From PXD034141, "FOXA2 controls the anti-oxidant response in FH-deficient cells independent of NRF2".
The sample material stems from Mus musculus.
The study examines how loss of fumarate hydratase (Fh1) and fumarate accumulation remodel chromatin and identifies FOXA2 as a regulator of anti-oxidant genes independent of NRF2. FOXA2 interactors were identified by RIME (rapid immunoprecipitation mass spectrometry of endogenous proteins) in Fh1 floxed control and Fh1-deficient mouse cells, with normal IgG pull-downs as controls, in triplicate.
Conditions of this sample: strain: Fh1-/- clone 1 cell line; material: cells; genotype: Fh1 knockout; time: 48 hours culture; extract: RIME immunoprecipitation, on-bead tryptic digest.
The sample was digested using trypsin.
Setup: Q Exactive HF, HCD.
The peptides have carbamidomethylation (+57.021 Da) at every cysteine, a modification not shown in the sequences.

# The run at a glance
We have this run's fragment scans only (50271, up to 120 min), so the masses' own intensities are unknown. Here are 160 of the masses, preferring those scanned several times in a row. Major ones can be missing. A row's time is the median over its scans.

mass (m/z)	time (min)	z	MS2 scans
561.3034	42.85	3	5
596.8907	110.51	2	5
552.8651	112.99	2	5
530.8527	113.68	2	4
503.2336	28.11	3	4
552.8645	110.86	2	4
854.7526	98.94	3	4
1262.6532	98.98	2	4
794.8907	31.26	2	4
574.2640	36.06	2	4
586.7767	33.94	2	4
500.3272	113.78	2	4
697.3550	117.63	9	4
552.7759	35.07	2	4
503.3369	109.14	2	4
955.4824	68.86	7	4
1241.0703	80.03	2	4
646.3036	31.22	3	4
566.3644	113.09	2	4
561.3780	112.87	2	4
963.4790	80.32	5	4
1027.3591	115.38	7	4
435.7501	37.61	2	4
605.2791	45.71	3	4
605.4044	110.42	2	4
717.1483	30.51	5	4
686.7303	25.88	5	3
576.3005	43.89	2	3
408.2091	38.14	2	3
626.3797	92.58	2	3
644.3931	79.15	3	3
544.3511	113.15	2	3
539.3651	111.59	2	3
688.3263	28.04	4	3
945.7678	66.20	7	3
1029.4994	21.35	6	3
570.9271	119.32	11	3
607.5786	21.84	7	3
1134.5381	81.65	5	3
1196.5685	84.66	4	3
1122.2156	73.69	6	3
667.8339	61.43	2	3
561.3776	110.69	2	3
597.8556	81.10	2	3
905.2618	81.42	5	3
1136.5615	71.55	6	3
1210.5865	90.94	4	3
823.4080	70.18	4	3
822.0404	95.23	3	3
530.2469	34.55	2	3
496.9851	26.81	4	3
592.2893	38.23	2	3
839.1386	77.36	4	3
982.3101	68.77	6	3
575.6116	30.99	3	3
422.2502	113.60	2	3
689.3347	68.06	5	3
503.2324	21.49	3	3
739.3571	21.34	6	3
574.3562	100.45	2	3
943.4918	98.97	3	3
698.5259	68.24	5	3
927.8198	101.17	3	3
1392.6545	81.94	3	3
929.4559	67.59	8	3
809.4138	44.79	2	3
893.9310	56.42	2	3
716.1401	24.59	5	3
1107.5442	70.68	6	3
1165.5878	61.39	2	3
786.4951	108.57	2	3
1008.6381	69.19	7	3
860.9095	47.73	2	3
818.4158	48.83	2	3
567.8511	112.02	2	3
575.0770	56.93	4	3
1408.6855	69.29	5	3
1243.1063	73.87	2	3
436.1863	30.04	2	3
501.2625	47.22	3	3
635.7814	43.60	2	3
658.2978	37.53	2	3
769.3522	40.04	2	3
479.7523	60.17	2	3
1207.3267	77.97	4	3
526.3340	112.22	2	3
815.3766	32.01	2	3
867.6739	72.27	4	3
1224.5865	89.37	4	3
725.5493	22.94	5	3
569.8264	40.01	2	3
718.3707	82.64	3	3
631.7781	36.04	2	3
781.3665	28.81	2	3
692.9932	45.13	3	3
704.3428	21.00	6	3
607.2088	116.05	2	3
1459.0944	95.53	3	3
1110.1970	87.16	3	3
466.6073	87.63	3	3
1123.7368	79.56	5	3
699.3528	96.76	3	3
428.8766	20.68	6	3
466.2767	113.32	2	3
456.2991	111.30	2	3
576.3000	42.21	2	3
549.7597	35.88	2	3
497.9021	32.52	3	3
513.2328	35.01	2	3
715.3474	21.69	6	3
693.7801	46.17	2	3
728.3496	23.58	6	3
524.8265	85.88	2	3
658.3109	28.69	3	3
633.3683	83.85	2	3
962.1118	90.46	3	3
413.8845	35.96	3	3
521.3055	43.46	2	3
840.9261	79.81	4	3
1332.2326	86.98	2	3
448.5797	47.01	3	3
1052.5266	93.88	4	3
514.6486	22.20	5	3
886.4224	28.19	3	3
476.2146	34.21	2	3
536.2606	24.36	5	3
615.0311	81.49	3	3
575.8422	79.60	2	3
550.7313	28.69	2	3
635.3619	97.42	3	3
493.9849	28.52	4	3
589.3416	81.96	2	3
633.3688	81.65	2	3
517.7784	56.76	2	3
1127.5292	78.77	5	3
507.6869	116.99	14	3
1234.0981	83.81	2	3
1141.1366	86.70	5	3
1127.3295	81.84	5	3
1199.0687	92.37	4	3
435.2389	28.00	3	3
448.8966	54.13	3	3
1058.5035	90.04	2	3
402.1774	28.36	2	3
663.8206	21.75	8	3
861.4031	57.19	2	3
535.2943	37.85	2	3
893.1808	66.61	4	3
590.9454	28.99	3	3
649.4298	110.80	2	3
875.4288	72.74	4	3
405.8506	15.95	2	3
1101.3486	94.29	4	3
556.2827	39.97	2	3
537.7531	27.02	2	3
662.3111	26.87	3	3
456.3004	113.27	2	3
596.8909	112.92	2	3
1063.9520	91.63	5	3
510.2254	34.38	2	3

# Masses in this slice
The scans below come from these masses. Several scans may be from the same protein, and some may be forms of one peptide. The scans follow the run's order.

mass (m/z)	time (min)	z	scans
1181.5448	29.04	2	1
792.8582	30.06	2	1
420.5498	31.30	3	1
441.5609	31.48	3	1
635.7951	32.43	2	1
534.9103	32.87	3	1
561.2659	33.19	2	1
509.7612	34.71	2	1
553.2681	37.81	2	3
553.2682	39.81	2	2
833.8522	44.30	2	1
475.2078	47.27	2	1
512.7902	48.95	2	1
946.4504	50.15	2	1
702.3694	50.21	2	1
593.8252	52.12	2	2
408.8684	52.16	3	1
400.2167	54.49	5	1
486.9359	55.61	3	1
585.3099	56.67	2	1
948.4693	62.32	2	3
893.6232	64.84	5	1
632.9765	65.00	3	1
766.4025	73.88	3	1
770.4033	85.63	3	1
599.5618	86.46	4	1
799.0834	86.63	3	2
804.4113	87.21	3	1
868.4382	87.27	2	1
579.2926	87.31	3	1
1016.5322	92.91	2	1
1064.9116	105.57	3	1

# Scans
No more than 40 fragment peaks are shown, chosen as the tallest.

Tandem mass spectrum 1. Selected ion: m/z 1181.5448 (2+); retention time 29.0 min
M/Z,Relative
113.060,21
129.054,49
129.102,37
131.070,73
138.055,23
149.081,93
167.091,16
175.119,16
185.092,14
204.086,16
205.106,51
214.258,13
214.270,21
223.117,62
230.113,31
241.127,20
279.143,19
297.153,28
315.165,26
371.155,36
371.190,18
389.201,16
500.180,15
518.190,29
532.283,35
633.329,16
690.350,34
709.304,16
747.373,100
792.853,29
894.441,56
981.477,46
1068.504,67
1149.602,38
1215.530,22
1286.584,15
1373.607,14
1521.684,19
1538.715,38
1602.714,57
Interpretation: TSYSYRQTSAM(+15.99)SSFGGTGGGSVR selected as M+2 99%
Peak annotations:
- 747.37: y9
- 1068.50: y12
- 1602.71: y17
- 894.44: y10
- 981.48: y11
- 1538.72: y17-CH4SO
- 532.28: y6
- 690.35: y8
- 792.85: y17-H2O++
- 1215.53: y13
- 633.33: y7
- 175.12: y1
- 1286.58: y14
- 1373.61: y15

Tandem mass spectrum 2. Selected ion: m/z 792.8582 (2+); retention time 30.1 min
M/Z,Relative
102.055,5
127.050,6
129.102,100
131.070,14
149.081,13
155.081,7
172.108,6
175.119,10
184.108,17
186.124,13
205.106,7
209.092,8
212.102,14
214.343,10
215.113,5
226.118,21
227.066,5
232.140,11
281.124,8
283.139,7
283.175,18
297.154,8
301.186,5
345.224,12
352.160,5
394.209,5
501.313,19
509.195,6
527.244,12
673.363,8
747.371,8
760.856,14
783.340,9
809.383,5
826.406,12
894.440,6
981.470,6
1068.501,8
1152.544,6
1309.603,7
Interpretation: QT(-18.01)SAM(+15.99)SSFGGTGGGSVR 25%; alternatively QTS(-18.01)AM(+15.99)SSFGGTGGGSVR 15%; alternatively something else 60%
Peak annotations for the leading candidate:
- 184.11: a2
- 212.10: b2
- 760.86: precursor-CH4SO++
- 175.12: y1
- 1068.50: y12
- 747.37: y9
- 281.12: b3-H2O
- 1309.60: y15-CH4SO
- 981.47: y11
- 894.44: y10
- 352.16: b4-H2O

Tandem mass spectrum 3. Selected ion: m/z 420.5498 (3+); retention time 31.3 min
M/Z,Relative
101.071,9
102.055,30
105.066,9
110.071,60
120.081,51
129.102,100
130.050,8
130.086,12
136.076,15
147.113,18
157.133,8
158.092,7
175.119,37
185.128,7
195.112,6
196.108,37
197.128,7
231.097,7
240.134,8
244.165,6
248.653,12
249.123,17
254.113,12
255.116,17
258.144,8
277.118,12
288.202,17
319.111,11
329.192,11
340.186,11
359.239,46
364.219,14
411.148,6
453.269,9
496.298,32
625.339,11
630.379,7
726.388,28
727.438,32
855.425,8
Interpretation: (+27.99)-TKFETEHALR 70%; alternatively TK(+27.99)FETEHALR 20%
Peak annotations for the leading candidate:
- 110.07: Imm-H
- 120.08: Imm-F
- 359.24: y3
- 175.12: y1
- 496.30: y4
- 102.06: a1
- 726.39: y6
- 249.12: internal FE-CO
- 288.20: y2
- 277.12: internal FE
- 248.65: y4++
- 625.34: y5
- 240.13: b2-H2O
- 258.14: b2
- 855.43: y7
- 157.13: internal AL-CO
- 130.05: b1
- 185.13: internal AL
- 158.09: y1-NH3
- 231.10: internal ET

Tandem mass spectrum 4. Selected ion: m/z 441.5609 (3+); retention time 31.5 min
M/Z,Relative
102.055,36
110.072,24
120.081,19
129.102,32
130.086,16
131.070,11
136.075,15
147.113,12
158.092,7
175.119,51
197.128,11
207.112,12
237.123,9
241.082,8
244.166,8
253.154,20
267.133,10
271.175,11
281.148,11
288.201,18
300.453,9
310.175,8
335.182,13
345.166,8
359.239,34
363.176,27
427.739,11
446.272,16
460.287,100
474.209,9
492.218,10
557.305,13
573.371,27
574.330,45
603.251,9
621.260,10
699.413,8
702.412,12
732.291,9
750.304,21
Interpretation: KN(-17.03)HEEEITALR 70%; alternatively something else 30%
Peak annotations:
- 460.29: y4
- 175.12: y1
- 102.06: Imm-E
- 359.24: y3
- 363.18: b3
- 573.37: y5
- 110.07: Imm-H
- 750.30: b6
- 288.20: y2
- 335.18: a3
- 702.41: y6
- 271.18: y2-NH3
- 492.22: b4
- 621.26: b5
- 603.25: b5-H2O
- 474.21: b4-H2O
- 732.29: b6-H2O
- 345.17: b3-H2O
- 158.09: y1-NH3

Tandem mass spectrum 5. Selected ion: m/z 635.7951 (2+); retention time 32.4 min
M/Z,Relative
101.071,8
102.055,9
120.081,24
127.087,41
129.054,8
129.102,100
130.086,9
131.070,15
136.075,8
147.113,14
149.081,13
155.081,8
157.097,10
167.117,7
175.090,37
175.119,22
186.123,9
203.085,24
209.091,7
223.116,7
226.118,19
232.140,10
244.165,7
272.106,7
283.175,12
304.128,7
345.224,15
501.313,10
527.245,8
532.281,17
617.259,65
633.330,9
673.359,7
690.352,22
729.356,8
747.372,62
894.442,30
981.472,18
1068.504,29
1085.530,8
Interpretation: AMSSFGGTGGGSVR 99%
Peak annotations:
- 747.37: y9
- 175.09: a2
- 894.44: y10
- 1068.50: y12
- 120.08: Imm-F
- 203.09: b2
- 175.12: y1
- 690.35: y8
- 981.47: y11
- 532.28: y6
- 633.33: y7
- 729.36: y9-H2O
- 272.11: b3-H2O

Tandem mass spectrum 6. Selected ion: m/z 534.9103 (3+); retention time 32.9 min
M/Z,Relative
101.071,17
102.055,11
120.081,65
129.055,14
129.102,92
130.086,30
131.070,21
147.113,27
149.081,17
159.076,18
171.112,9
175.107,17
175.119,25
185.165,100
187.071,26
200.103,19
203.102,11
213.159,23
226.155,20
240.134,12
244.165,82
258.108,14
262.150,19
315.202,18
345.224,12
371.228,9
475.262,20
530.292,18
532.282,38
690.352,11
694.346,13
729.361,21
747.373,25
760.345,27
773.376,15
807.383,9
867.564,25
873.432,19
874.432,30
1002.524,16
Compared with scan 5, the neutral mass is about 332.13 Da heavier. Shared peaks include that scan's y1, y6, y8 and y9.
Interpretation: QTSAM(+15.99)SSFGGTGGGSVR 90%
Peak annotations:
- 120.08: Imm-F
- 532.28: y6
- 747.37: y9
- 175.12: y1
- 729.36: y9-H2O
- 475.26: y5
- 101.07: a1
- 690.35: y8

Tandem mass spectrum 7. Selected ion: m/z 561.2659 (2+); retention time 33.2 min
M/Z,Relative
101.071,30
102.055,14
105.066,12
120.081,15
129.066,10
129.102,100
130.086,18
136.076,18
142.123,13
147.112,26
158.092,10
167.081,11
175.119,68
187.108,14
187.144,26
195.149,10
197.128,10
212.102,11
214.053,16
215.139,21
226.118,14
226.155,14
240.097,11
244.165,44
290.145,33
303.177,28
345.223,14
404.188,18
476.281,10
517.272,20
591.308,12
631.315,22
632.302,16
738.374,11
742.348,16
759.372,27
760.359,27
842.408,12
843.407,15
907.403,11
Interpretation: ITM(+15.99)QN(+0.98)LNDR 55%; alternatively ITM(+15.99)Q(+0.98)NLNDR 20%; alternatively LTM(+15.99)Q(+0.98)NLNDR 20%
Peak annotations for the leading candidate:
- 175.12: y1
- 290.15: y2
- 101.07: Imm-Q
- 760.36: y6
- 187.14: a2
- 215.14: b2
- 517.27: y4
- 404.19: y3
- 742.35: y6-H2O
- 632.30: y5
- 197.13: b2-H2O
- 158.09: y1-NH3

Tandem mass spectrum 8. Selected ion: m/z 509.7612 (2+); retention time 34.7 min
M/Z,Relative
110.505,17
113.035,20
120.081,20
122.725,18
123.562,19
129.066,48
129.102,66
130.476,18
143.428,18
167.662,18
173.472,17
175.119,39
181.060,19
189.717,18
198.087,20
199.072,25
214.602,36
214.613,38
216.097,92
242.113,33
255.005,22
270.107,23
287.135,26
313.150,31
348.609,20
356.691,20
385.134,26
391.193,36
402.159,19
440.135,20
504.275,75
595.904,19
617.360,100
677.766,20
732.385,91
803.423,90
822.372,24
Interpretation: TNADLLSER 99%
Peak annotations:
- 617.36: y5
- 216.10: b2
- 732.39: y6
- 803.42: y7
- 504.28: y4
- 175.12: y1
- 391.19: y3
- 287.14: b3
- 385.13: b4-NH3
- 199.07: b2-NH3
- 270.11: b3-NH3
- 198.09: b2-H2O
- 402.16: b4

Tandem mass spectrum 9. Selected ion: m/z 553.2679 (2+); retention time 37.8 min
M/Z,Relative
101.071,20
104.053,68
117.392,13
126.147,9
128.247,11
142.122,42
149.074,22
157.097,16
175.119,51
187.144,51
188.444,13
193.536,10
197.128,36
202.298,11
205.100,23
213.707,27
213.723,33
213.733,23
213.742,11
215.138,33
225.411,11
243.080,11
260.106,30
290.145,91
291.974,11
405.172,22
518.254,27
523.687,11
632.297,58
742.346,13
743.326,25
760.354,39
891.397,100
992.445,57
Interpretation: ITMQNLN(+0.98)DR 50%; alternatively LTMQNLN(+0.98)DR 50%
Peak annotations for the leading candidate:
- 891.40: y7
- 290.15: y2
- 104.05: Imm-M
- 632.30: y5
- 992.45: y8
- 187.14: a2
- 175.12: y1
- 760.35: y6
- 197.13: b2-H2O
- 215.14: b2
- 260.11: internal MQ
- 518.25: y4
- 743.33: y6-NH3
- 405.17: y3
- 101.07: Imm-Q
- 742.35: y6-H2O

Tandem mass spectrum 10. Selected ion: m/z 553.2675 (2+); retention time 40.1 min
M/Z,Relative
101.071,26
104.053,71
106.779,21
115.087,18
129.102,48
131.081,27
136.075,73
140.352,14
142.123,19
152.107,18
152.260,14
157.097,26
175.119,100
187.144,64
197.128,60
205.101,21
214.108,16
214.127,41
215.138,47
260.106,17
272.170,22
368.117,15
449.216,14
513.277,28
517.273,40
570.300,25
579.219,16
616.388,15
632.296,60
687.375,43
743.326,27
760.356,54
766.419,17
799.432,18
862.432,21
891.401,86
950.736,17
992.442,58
Interpretation: ITMQN(+0.98)LNDR 50%; alternatively LTMQN(+0.98)LNDR 50%
Peak annotations for the leading candidate:
- 175.12: y1
- 891.40: y7
- 104.05: Imm-M
- 187.14: a2
- 632.30: y5
- 197.13: b2-H2O
- 992.44: y8
- 760.36: y6
- 215.14: b2
- 517.27: y4
- 743.33: y6-NH3
- 101.07: Imm-Q
- 260.11: internal MQ

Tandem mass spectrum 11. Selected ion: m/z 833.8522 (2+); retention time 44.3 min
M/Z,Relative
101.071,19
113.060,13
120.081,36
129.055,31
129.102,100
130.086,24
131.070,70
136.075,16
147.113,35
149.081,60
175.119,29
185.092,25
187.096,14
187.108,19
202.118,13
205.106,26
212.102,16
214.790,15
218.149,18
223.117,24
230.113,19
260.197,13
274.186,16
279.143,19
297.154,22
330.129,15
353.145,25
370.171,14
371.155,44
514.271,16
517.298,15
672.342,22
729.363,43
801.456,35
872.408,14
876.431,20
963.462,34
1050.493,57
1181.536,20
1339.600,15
Interpretation: QTSAMSSFGGTGGGS(+79.97)VR 95%
Peak annotations:
- 1050.49: y12-H3PO4
- 371.16: b4-NH3
- 729.36: y9-H3PO4
- 120.08: Imm-F
- 963.46: y11-H3PO4
- 175.12: y1
- 672.34: y8-H3PO4
- 1181.54: y13-H3PO4
- 876.43: y10-H3PO4
- 230.11: b2
- 101.07: a1
- 274.19: y2
- 212.10: b2-H2O
- 514.27: y6-H3PO4
- 1339.60: y15-H3PO4
- 370.17: b4-H2O
- 202.12: a2

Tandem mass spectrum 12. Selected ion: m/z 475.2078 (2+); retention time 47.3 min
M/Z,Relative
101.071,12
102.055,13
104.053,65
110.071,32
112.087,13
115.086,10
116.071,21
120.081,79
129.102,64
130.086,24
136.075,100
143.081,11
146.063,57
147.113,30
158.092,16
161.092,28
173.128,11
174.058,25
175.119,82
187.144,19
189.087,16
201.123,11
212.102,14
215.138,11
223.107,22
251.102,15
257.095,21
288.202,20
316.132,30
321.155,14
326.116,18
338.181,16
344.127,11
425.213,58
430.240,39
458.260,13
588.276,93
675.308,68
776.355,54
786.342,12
Interpretation: (+42.01)-MTSYSYR 99%
Peak annotations:
- 136.08: Imm-Y
- 588.28: y4
- 175.12: y1
- 675.31: y5
- 104.05: Imm-M
- 425.21: y3
- 146.06: a1
- 776.36: y6
- 161.09: internal TS-CO
- 174.06: b1
- 223.11: internal SY-CO
- 257.10: b2-H2O
- 158.09: y1-NH3
- 189.09: internal TS
- 338.18: y2
- 251.10: internal SY
- 321.16: y2-NH3
- 112.09: Imm-R-NH3
- 344.13: b3-H2O

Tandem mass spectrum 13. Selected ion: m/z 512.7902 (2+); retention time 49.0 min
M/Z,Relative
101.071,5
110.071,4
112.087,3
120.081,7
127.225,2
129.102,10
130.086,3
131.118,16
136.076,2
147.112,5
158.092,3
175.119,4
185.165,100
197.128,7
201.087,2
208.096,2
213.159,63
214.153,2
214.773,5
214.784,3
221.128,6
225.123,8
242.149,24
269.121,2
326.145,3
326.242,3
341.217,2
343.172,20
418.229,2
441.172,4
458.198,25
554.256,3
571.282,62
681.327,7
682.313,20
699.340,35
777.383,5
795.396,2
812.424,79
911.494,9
Interpretation: IVLQIDN(-17.03)AR 75%; alternatively something else 25%
Peak annotations:
- 185.17: a2
- 812.42: y7
- 213.16: b2
- 571.28: y5
- 699.34: y6
- 458.20: y4
- 242.15: internal LQ
- 682.31: y6-NH3
- 343.17: y3
- 911.49: y8
- 681.33: y6-H2O
- 101.07: Imm-Q
- 175.12: y1
- 441.17: y4-NH3
- 112.09: Imm-R-NH3
- 158.09: y1-NH3
- 554.26: y5-NH3
- 326.15: y3-NH3
- 326.24: b3
- 214.15: internal LQ-CO
- 795.40: y7-NH3
- 341.22: internal VLQ

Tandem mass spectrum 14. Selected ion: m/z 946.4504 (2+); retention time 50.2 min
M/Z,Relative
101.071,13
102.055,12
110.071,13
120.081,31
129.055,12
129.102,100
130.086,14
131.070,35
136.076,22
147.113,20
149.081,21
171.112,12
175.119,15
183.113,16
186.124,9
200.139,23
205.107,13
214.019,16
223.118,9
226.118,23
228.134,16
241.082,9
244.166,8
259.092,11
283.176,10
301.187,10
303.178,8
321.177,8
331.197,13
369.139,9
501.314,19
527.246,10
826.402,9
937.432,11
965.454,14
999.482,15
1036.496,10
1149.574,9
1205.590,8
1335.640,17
Interpretation: QVEEAEEEIDRLESSK selected as M+1 70%; alternatively something else 30%
Peak annotations:
- 129.10: y1-H2O
- 200.14: a2
- 147.11: y1
- 228.13: b2
- 130.09: y1-NH3
- 101.07: a1
- 102.06: Imm-E
- 937.43: precursor-NH3++
- 321.18: y3
- 1205.59: y10

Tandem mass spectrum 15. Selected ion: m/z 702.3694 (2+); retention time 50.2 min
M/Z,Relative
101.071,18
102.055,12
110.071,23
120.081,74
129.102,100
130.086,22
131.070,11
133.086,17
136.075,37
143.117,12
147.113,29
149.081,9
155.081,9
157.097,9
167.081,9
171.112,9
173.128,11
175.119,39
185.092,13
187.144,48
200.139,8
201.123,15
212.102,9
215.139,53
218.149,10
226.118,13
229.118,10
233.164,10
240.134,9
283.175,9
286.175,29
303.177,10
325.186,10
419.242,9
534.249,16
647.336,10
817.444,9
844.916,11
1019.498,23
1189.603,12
Interpretation: TLAVSDGLLSGNEK 99%
Peak annotations:
- 129.10: y1-H2O
- 215.14: b2
- 187.14: a2
- 286.18: b3
- 147.11: y1
- 1019.50: y10
- 130.09: y1-NH3
- 534.25: y5
- 1189.60: y12
- 102.06: Imm-E
- 647.34: y6
- 817.44: y8

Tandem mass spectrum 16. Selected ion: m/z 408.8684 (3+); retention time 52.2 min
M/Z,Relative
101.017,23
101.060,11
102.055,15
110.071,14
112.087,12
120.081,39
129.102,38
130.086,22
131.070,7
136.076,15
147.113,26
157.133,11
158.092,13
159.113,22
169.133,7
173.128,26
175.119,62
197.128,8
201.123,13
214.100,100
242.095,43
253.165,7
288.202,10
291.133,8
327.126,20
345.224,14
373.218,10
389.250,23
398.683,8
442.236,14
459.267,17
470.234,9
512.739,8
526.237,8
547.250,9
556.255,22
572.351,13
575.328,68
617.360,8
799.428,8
Interpretation: LSVEADINGLR plus a calcium ion in place of two protons (+37.947 Da), site not determined 90%
Peak annotations:
- 175.12: y1
- 173.13: a2
- 556.26: y10++
- 459.27: y4
- 102.06: Imm-E
- 442.24: y4-NH3
- 345.22: y3
- 158.09: y1-NH3
- 572.35: y5
- 201.12: b2
- 112.09: Imm-R-NH3
- 288.20: y2
- 547.25: y10-H2O++
- 398.68: y7++
- 512.74: y9++

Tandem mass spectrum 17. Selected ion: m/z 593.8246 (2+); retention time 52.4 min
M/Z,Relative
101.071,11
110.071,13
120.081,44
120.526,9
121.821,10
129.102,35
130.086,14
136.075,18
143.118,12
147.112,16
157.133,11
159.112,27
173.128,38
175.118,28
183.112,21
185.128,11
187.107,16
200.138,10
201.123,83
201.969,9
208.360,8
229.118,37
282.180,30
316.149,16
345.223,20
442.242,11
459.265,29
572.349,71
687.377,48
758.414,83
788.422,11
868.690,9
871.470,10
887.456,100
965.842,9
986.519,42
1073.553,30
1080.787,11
Against scan 16, this peptide measures about 37.95 Da lighter. Recurring here: scan 16's b2, y1, y3, y4 and y5.
Interpretation: LSVEADINGLR 99%
Peak annotations:
- 887.46: y8
- 201.12: b2
- 758.41: y7
- 572.35: y5
- 687.38: y6
- 986.52: y9
- 173.13: a2
- 229.12: internal VE
- 282.18: b3-H2O
- 1073.55: y10
- 459.27: y4
- 175.12: y1
- 159.11: internal SV-CO
- 183.11: b2-H2O
- 345.22: y3
- 187.11: internal SV
- 316.15: internal SVE
- 442.24: y4-NH3

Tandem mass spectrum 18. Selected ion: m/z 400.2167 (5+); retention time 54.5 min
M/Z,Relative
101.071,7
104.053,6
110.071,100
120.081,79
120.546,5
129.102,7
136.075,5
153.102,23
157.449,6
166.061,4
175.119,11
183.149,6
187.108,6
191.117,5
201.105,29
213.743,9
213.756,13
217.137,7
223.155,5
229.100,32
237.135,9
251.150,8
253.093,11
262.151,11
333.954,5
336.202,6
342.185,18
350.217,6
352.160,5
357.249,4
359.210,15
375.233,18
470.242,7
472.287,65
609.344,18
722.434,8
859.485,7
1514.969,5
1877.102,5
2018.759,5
Interpretation: PMIQAFDHVVHLHPLSR 99%
Peak annotations:
- 110.07: Imm-H
- 120.08: Imm-F
- 472.29: y4
- 229.10: b2
- 201.11: a2
- 375.23: y3
- 342.19: b3
- 609.34: y5
- 253.09: internal DH
- 262.15: y2
- 175.12: y1
- 237.14: internal HV
- 722.43: y6
- 251.15: internal HL
- 859.49: y7
- 470.24: b4
- 101.07: Imm-Q
- 104.05: Imm-M
- 350.22: internal VHL
- 336.20: internal HVV
- 352.16: internal DHV
- 223.16: internal HL-CO

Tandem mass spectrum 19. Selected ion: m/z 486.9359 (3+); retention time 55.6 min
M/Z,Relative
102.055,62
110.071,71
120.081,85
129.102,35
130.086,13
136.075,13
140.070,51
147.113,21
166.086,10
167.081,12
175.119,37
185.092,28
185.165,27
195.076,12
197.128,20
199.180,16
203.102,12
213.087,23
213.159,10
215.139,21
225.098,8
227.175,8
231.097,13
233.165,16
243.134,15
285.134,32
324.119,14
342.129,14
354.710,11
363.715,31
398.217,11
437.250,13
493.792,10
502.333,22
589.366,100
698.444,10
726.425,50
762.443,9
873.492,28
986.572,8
Interpretation: ETEILFHSTLLR 99%
Peak annotations:
- 589.37: y5
- 120.08: Imm-F
- 110.07: Imm-H
- 102.06: a1
- 726.43: y6
- 175.12: y1
- 285.13: internal FH
- 363.72: y6++
- 873.49: y7
- 213.09: b2-H2O
- 502.33: y4
- 215.14: internal TL
- 197.13: internal TL-H2O
- 199.18: internal IL-CO
- 243.13: internal EI
- 342.13: b3-H2O
- 231.10: b2
- 437.25: y7++
- 203.10: a2
- 398.22: internal LFH
- 354.71: y6-H2O++
- 493.79: y8++
- 225.10: internal HS
- 986.57: y8
- 227.18: internal IL

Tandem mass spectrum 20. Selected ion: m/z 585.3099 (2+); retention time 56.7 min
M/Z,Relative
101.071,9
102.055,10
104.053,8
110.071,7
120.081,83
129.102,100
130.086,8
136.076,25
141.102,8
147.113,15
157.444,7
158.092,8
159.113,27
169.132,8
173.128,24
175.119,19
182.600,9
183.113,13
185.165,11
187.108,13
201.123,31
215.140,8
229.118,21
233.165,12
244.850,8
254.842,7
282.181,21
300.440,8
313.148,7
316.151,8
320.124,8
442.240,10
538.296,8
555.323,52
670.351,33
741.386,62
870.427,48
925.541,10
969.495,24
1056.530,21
Against scan 17, this peptide measures about 17.03 Da lighter. Recurring here: scan 17's b2 and y1. Shifted by that mass: that scan's y4 to 442.24, y5 to 555.32, y6 to 670.35, y7 to 741.39, y8 to 870.43.
Interpretation: LSVEADIN(-17.03)GLR 70%; alternatively something else 30%
Peak annotations:
- 741.39: y7
- 555.32: y5
- 870.43: y8
- 670.35: y6
- 201.12: b2
- 159.11: internal SV-CO
- 969.50: y9
- 173.13: a2
- 282.18: b3-H2O
- 229.12: internal VE
- 1056.53: y10
- 175.12: y1
- 187.11: internal SV
- 183.11: b2-H2O
- 442.24: y4
- 102.06: Imm-E
- 316.15: internal SVE
- 538.30: y5-NH3
- 158.09: y1-NH3

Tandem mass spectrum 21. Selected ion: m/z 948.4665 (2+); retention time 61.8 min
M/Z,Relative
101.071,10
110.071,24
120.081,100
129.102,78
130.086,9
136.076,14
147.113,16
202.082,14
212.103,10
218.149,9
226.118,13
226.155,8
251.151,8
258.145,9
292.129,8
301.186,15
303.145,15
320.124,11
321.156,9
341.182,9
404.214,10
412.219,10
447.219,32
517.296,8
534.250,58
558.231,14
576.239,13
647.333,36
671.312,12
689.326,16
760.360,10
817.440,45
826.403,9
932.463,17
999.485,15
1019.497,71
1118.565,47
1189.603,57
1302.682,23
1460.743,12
Against scan 15, the neutral mass is about 492.19 Da heavier. The peaks in common include scan 15's y1, y5, y6, y8, y10 and y12.
Interpretation: GGSFSGTLAVSDGLLSGNEK 99%
Peak annotations:
- 120.08: Imm-F
- 129.10: y1-H2O
- 1019.50: y10
- 534.25: y5
- 1189.60: y12
- 1118.57: y11
- 817.44: y8
- 647.33: y6
- 447.22: y4
- 1302.68: y13
- 932.46: y9
- 689.33: b8-H2O
- 147.11: y1
- 202.08: b3
- 576.24: b7-H2O
- 1460.74: y15
- 760.36: b9-H2O
- 130.09: y1-NH3
- 258.15: y2-H2O
- 292.13: internal GSF

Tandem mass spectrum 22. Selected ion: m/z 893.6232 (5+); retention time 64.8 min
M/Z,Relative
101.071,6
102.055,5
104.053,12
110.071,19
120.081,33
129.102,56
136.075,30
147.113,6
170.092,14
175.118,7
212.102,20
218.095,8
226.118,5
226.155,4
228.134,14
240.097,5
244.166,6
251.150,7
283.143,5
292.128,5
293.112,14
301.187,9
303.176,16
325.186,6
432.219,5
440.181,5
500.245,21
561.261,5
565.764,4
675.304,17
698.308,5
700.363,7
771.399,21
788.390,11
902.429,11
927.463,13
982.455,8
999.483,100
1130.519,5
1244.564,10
Interpretation: MNVARQNNDSDCGAFVLQYCKHLALSQPFSFTQQDM(+15.99)PK selected as M+2 45%; alternatively DLSNHLKKSDFPVTVTVESPSSSETDETEDSSESVQEAPQK 10%; alternatively M(+15.99)NVARQNNDSDCGAFVLQYCKHLALSQPFSFTQQDMPK selected as M+2 5%; alternatively something else 40%
Peak annotations for the leading candidate:
- 129.10: y1-H2O
- 120.08: Imm-F
- 136.08: Imm-Y
- 110.07: Imm-H
- 927.46: y16++
- 104.05: Imm-M
- 1244.56: y10
- 218.10: a2
- 700.36: b6
- 244.17: y2
- 101.07: Imm-Q
- 147.11: y1
- 1130.52: b10
- 565.76: b10++
- 226.16: y2-H2O

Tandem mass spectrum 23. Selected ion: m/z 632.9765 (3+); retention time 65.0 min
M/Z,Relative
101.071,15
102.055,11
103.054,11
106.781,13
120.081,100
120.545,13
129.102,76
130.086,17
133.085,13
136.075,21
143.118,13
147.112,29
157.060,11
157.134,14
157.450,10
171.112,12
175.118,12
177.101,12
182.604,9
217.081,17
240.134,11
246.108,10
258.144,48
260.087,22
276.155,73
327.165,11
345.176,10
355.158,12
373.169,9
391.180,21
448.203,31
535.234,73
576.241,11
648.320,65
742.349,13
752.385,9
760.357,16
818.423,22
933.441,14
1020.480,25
Against scan 21, this peptide measures about 0.99 Da heavier. The peaks in common include scan 21's y1. Shifted by that mass: scan 21's y4 to 448.20, y5 to 535.23, y6 to 648.32, y8 to 818.42, y10 to 1020.48.
Interpretation: GGSFSGTLAVSDGLLSGN(+0.98)EK 90%
Peak annotations:
- 120.08: Imm-F
- 129.10: y1-H2O
- 535.23: y5
- 276.16: y2
- 648.32: y6
- 258.14: y2-H2O
- 448.20: y4
- 147.11: y1
- 1020.48: y10
- 260.09: internal SDG
- 818.42: y8
- 391.18: y3
- 130.09: y1-NH3
- 760.36: b9-H2O
- 143.12: internal AV-CO
- 171.11: internal AV
- 576.24: b7-H2O
- 102.06: Imm-E
- 246.11: internal SGT
- 373.17: y3-H2O

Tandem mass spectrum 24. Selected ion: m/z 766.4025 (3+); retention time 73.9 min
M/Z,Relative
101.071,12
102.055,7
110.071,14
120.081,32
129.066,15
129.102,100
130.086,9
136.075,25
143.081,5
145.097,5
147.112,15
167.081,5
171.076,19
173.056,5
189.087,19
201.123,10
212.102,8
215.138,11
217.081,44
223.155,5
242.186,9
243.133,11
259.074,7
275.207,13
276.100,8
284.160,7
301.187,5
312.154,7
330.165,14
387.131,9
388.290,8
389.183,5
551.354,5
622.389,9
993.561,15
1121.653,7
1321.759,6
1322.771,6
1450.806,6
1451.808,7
Interpretation: TDLEM(+15.99)QIESLKEELAYLKK 99%
Peak annotations:
- 129.10: y1-H2O
- 217.08: b2
- 136.08: Imm-Y
- 189.09: a2
- 147.11: y1
- 993.56: y8
- 330.17: b3
- 275.21: y2
- 101.07: Imm-Q
- 130.09: y1-NH3
- 622.39: y5
- 388.29: y3
- 312.15: b3-H2O
- 1121.65: y9
- 1451.81: y12 M+1
- 102.06: Imm-E
- 1322.77: y11 M+1
- 1450.81: y12
- 1321.76: y11
- 551.35: y4
- 389.18: internal M(+15.99)QI

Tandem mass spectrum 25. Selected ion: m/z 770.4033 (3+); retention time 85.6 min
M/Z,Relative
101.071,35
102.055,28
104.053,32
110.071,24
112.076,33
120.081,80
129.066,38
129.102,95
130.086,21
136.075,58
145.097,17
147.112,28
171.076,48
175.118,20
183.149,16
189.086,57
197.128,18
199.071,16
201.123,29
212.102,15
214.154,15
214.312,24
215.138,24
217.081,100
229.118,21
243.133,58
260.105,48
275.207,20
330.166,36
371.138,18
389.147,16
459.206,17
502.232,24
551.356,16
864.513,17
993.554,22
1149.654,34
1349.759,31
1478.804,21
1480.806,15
Relative to scan 24, this peptide measures about 12.00 Da heavier. The peaks in common include that scan's b2, b3, y1, y2, y4 and y8.
Interpretation: TDLEMQIESLK(+27.99)EELAYLKK 85%; alternatively TDLEMQIES(+27.99)LKEELAYLKK 5%
Peak annotations for the leading candidate:
- 217.08: b2
- 129.10: y1-H2O
- 243.13: internal LE
- 136.08: Imm-Y
- 189.09: a2
- 260.11: internal MQ
- 330.17: b3
- 101.07: Imm-Q
- 1149.65: y9
- 104.05: Imm-M
- 1349.76: y11
- 201.12: internal SL
- 147.11: y1
- 102.06: Imm-E
- 502.23: internal LEMQ
- 215.14: internal LE-CO
- 993.55: y8
- 1478.80: y12
- 229.12: internal DL
- 130.09: y1-NH3
- 275.21: y2
- 371.14: internal EMQ-H2O
- 459.21: b4
- 864.51: y7
- 199.07: b2-H2O
- 551.36: y4
- 389.15: internal EMQ

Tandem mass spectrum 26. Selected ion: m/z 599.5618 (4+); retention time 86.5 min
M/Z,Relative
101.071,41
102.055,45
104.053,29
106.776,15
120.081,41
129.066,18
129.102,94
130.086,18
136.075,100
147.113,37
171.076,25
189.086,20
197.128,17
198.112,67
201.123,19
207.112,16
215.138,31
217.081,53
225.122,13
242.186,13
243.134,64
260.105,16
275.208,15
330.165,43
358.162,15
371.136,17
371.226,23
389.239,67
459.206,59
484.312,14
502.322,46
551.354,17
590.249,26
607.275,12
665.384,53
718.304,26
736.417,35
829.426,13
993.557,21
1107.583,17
Relative to scan 25, the neutral mass is about 86.03 Da heavier. The peaks in common include that scan's b2, b3, b4 and y1.
Interpretation: TDLEMQIESLKEELAYLK(+114.03)K 90%
Peak annotations:
- 136.08: Imm-Y
- 129.10: y1-H2O
- 389.24: y2
- 243.13: internal LE
- 459.21: b4
- 217.08: b2
- 665.38: y4
- 502.32: y3
- 102.06: Imm-E
- 330.17: b3
- 101.07: Imm-Q
- 147.11: y1
- 736.42: y5
- 215.14: internal LE-CO
- 104.05: Imm-M
- 718.30: b6
- 590.25: b5
- 371.23: y2-H2O
- 189.09: a2
- 201.12: internal SL
- 130.09: y1-NH3
- 1107.58: y8
- 260.11: internal MQ
- 358.16: internal DLE
- 484.31: y3-H2O
- 225.12: internal LE-H2O
- 242.19: internal LK

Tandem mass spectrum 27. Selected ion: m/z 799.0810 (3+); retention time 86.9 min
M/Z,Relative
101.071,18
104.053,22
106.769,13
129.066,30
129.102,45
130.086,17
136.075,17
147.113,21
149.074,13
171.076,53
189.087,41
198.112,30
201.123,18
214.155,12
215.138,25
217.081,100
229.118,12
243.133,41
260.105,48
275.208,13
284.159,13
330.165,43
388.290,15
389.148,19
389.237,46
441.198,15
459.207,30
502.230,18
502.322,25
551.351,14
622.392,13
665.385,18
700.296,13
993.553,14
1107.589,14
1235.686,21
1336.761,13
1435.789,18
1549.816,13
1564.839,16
Interpretation: TDLEMQIESLK(+114.03)EELAYLKK 45%; alternatively TDLEMQIESLKEELAYLK(+114.03)K 10%; alternatively something else 45%
Peak annotations for the leading candidate:
- 217.08: b2
- 260.11: internal MQ
- 129.10: y1-H2O
- 330.17: b3
- 189.09: a2
- 243.13: internal LE
- 459.21: b4
- 215.14: internal LE-CO
- 104.05: Imm-M
- 147.11: y1
- 1235.69: y9
- 389.15: internal EMQ
- 502.23: internal LEMQ
- 101.07: Imm-Q
- 1435.79: y11
- 201.12: internal SL
- 136.08: Imm-Y
- 130.09: y1-NH3
- 1564.84: y12
- 388.29: y3
- 441.20: b4-H2O
- 551.35: y4
- 993.55: y8
- 700.30: b6-H2O
- 275.21: y2
- 622.39: y5
- 229.12: internal DL

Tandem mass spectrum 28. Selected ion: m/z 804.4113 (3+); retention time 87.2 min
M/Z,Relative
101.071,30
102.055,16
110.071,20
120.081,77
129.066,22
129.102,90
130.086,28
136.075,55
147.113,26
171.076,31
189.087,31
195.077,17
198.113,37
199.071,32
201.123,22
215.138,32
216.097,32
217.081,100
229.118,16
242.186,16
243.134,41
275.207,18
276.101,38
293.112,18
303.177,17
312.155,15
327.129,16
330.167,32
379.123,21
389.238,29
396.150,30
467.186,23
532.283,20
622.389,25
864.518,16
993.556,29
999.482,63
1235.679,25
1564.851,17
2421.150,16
Against scan 26, the neutral mass is about 15.99 Da heavier. Recurring here: scan 26's b2, b3 and y1.
Interpretation: TDLEM(+15.99)QIESLK(+114.03)EELAYLKK 90%
Peak annotations:
- 217.08: b2
- 129.10: y1-H2O
- 136.08: Imm-Y
- 330.17: b3
- 199.07: b2-H2O
- 189.09: a2
- 101.07: Imm-Q
- 993.56: y8
- 130.09: y1-NH3
- 147.11: y1
- 622.39: y5
- 1235.68: y9
- 275.21: y2
- 1564.85: y12
- 864.52: y7
- 102.06: Imm-E
- 312.16: b3-H2O

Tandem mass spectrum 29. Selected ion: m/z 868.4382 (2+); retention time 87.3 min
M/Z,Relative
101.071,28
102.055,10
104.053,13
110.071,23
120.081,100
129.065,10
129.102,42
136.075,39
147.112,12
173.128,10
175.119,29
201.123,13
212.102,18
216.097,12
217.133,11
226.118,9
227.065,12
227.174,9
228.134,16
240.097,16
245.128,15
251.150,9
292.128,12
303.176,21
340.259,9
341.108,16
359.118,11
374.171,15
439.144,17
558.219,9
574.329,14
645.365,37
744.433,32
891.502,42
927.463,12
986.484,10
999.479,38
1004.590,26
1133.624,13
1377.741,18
Interpretation: QDDPFELFVAATNIR 99%
Peak annotations:
- 120.08: Imm-F
- 891.50: y8
- 645.37: y6
- 744.43: y7
- 175.12: y1
- 101.07: a1
- 1004.59: y9
- 1377.74: y12
- 439.14: b4-NH3
- 228.13: internal NI
- 341.11: b3-H2O
- 245.13: internal PF
- 374.17: internal PFE
- 574.33: y5
- 1133.62: y10
- 216.10: a2
- 227.07: b2-NH3
- 217.13: internal PF-CO
- 359.12: b3
- 102.06: Imm-E

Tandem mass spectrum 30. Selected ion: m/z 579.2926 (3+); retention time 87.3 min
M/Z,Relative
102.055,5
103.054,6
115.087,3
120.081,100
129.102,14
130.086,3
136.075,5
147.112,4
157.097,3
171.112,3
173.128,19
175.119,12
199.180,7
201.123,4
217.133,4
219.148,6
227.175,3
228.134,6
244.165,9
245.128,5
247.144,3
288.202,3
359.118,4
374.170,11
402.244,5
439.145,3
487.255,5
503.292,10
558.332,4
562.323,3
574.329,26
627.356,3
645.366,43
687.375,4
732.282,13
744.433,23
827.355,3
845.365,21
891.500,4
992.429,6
Same neutral mass as scan 29, in a different charge state and at about the same time. Shared peaks include that scan's b3, y1, y5, y6, y7 and y8.
Interpretation: QDDPFELFVAATNIR 99%
Peak annotations:
- 120.08: Imm-F
- 645.37: y6
- 574.33: y5
- 744.43: y7
- 845.37: b7
- 732.28: b6
- 175.12: y1
- 374.17: internal PFE
- 503.29: y4
- 228.13: internal NI
- 219.15: internal FV-CO
- 992.43: b8
- 487.26: internal PFEL
- 402.24: y3
- 245.13: internal PF
- 102.06: Imm-E
- 891.50: y8
- 217.13: internal PF-CO
- 359.12: b3
- 827.36: b7-H2O
- 171.11: internal VA
- 627.36: y6-H2O
- 288.20: y2
- 247.14: internal FV
- 439.15: b4-NH3

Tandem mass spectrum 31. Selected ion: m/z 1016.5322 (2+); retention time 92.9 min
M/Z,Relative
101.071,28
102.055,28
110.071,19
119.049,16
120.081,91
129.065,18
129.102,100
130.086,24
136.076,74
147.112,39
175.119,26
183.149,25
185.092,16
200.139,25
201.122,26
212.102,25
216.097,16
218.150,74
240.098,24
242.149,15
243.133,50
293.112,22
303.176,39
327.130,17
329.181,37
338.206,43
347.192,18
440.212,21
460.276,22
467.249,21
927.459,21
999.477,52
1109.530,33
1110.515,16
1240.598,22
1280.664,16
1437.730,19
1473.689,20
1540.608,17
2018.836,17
Interpretation: (-17.03)-QLLEQSLKDLEYELEAK 99%
Peak annotations:
- 129.10: y1-H2O
- 218.15: y2
- 136.08: Imm-Y
- 338.21: b3
- 147.11: y1
- 329.18: y3-H2O
- 1109.53: y9
- 101.07: Imm-Q
- 102.06: Imm-E
- 201.12: y2-NH3
- 200.14: y2-H2O
- 130.09: y1-NH3
- 460.28: y4
- 467.25: b4
- 1437.73: y12
- 347.19: y3
- 1280.66: b11

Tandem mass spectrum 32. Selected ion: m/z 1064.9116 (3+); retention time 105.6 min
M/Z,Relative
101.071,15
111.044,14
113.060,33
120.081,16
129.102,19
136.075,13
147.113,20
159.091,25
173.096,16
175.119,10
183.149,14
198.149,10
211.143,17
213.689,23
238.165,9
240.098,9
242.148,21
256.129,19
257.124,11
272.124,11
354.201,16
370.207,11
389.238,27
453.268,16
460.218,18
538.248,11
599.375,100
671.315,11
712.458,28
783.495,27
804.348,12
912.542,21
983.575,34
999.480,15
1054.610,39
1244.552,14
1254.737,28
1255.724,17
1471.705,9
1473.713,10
Interpretation: SSVWTQDGPSAQILQQLVSLAAEALPILEK 90%
Peak annotations:
- 599.38: y5
- 1054.61: y10
- 983.58: y9
- 1254.74: y12
- 712.46: y6
- 389.24: y3
- 783.50: y7
- 159.09: Imm-W
- 242.15: internal QI
- 912.54: y8
- 147.11: y1
- 129.10: y1-H2O
- 256.13: b3-H2O
- 460.22: b4
- 211.14: internal LP
- 453.27: internal PILE
- 101.07: Imm-Q
- 1244.55: b12
- 183.15: internal LP-CO
- 804.35: b7
- 257.12: internal QQ
- 370.21: internal LQQ
- 671.32: b6-H2O
- 272.12: internal AAE

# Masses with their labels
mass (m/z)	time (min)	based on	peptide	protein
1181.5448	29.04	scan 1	TSYSYRQTSAM(+15.99)SSFGGTGGGSVR selected as M+2	Krt19 (or a close relative)
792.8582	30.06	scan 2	QT(-18.01)SAM(+15.99)SSFGGTGGGSVR (only a guess)	Krt19 (or a close relative), if the peptide is right
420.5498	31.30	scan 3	(+27.99)-TKFETEHALR (site uncertain)	Krt19 (or a close relative)
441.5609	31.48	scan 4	KN(-17.03)HEEEITALR (uncertain)	Krt19 (or a close relative), if the peptide is right
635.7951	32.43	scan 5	AMSSFGGTGGGSVR	Krt19 (or a close relative)
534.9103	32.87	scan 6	QTSAM(+15.99)SSFGGTGGGSVR	Krt19 (or a close relative)
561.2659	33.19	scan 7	ITM(+15.99)QN(+0.98)LNDR (site uncertain)	Krt19 (or a close relative)
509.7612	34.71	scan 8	TNADLLSER	Cgnl1
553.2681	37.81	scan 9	ITMQNLN(+0.98)DR (I or L uncertain)	Krt19 (or a close relative)
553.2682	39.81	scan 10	ITMQN(+0.98)LNDR (I or L uncertain)	Krt19 (or a close relative)
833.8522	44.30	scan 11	QTSAMSSFGGTGGGS(+79.97)VR	Krt19 (or a close relative)
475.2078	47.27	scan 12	(+42.01)-MTSYSYR	Krt19 (or a close relative)
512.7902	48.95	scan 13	IVLQIDN(-17.03)AR (uncertain)	Krt19 (or a close relative), if the peptide is right
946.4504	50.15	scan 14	QVEEAEEEIDRLESSK selected as M+1 (uncertain)	Cgnl1, if the peptide is right
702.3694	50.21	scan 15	TLAVSDGLLSGNEK	Krt19 (or a close relative)
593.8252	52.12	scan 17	LSVEADINGLR	Krt19 (or a close relative)
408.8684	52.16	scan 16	LSVEADINGLR and a calcium ion in place of two protons (+37.947 Da), position not fixed by the fragments	Krt19 (or a close relative)
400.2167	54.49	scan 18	PMIQAFDHVVHLHPLSR	Nol6
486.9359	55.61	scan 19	ETEILFHSTLLR	Nol6
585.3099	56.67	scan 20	LSVEADIN(-17.03)GLR (uncertain)	Krt19 (or a close relative), if the peptide is right
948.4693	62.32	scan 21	GGSFSGTLAVSDGLLSGNEK	Krt19 (or a close relative)
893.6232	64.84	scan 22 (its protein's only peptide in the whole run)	MNVARQNNDSDCGAFVLQYCKHLALSQPFSFTQQDM(+15.99)PK selected as M+2 (only a guess)	Senp3, if the peptide is right (rests on one peptide)
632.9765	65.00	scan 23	GGSFSGTLAVSDGLLSGN(+0.98)EK	Krt19 (or a close relative)
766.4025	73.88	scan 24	TDLEM(+15.99)QIESLKEELAYLKK	Krt19 (or a close relative)
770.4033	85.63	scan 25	TDLEMQIESLK(+27.99)EELAYLKK (site uncertain)	Krt19 (or a close relative)
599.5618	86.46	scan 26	TDLEMQIESLKEELAYLK(+114.03)K	Krt19 (or a close relative)
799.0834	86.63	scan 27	TDLEMQIESLK(+114.03)EELAYLKK (only a guess)	Krt19 (or a close relative), if the peptide is right
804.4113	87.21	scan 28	TDLEM(+15.99)QIESLK(+114.03)EELAYLKK	Krt19 (or a close relative)
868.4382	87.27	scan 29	QDDPFELFVAATNIR	Nat10
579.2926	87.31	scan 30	QDDPFELFVAATNIR	Nat10
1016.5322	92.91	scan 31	(-17.03)-QLLEQSLKDLEYELEAK	Cgnl1
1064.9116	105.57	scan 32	SSVWTQDGPSAQILQQLVSLAAEALPILEK	Nol6

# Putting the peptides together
- Scans 1, 3, 5, 6, 7, 9, 10, 11, 12, 15, 16, 17, 21, 23, 24, 25, 26 and 28: 10 peptides of Keratin, type I cytoskeletal 19 (Krt19, P19001). These scans cover residues 1-24, 65-93, 170-190 and 201-219 of its 403 residues. 1 of the peptides could also come from a close relative. Scans 2, 4, 13, 20 and 27 may belong here too.
- Scans 8 and 31: 2 peptides of Cingulin-like protein 1 (Cgnl1, Q6AW69). These scans cover residues 1032-1048 and 1078-1086 of its 1297 residues. Scan 14 may belong here too.
- Scans 18, 19 and 32: 3 peptides of Nucleolar protein 6 (Nol6, Q8R5K4). These scans cover residues 83-94, 471-487 and 963-992 of its 1152 residues.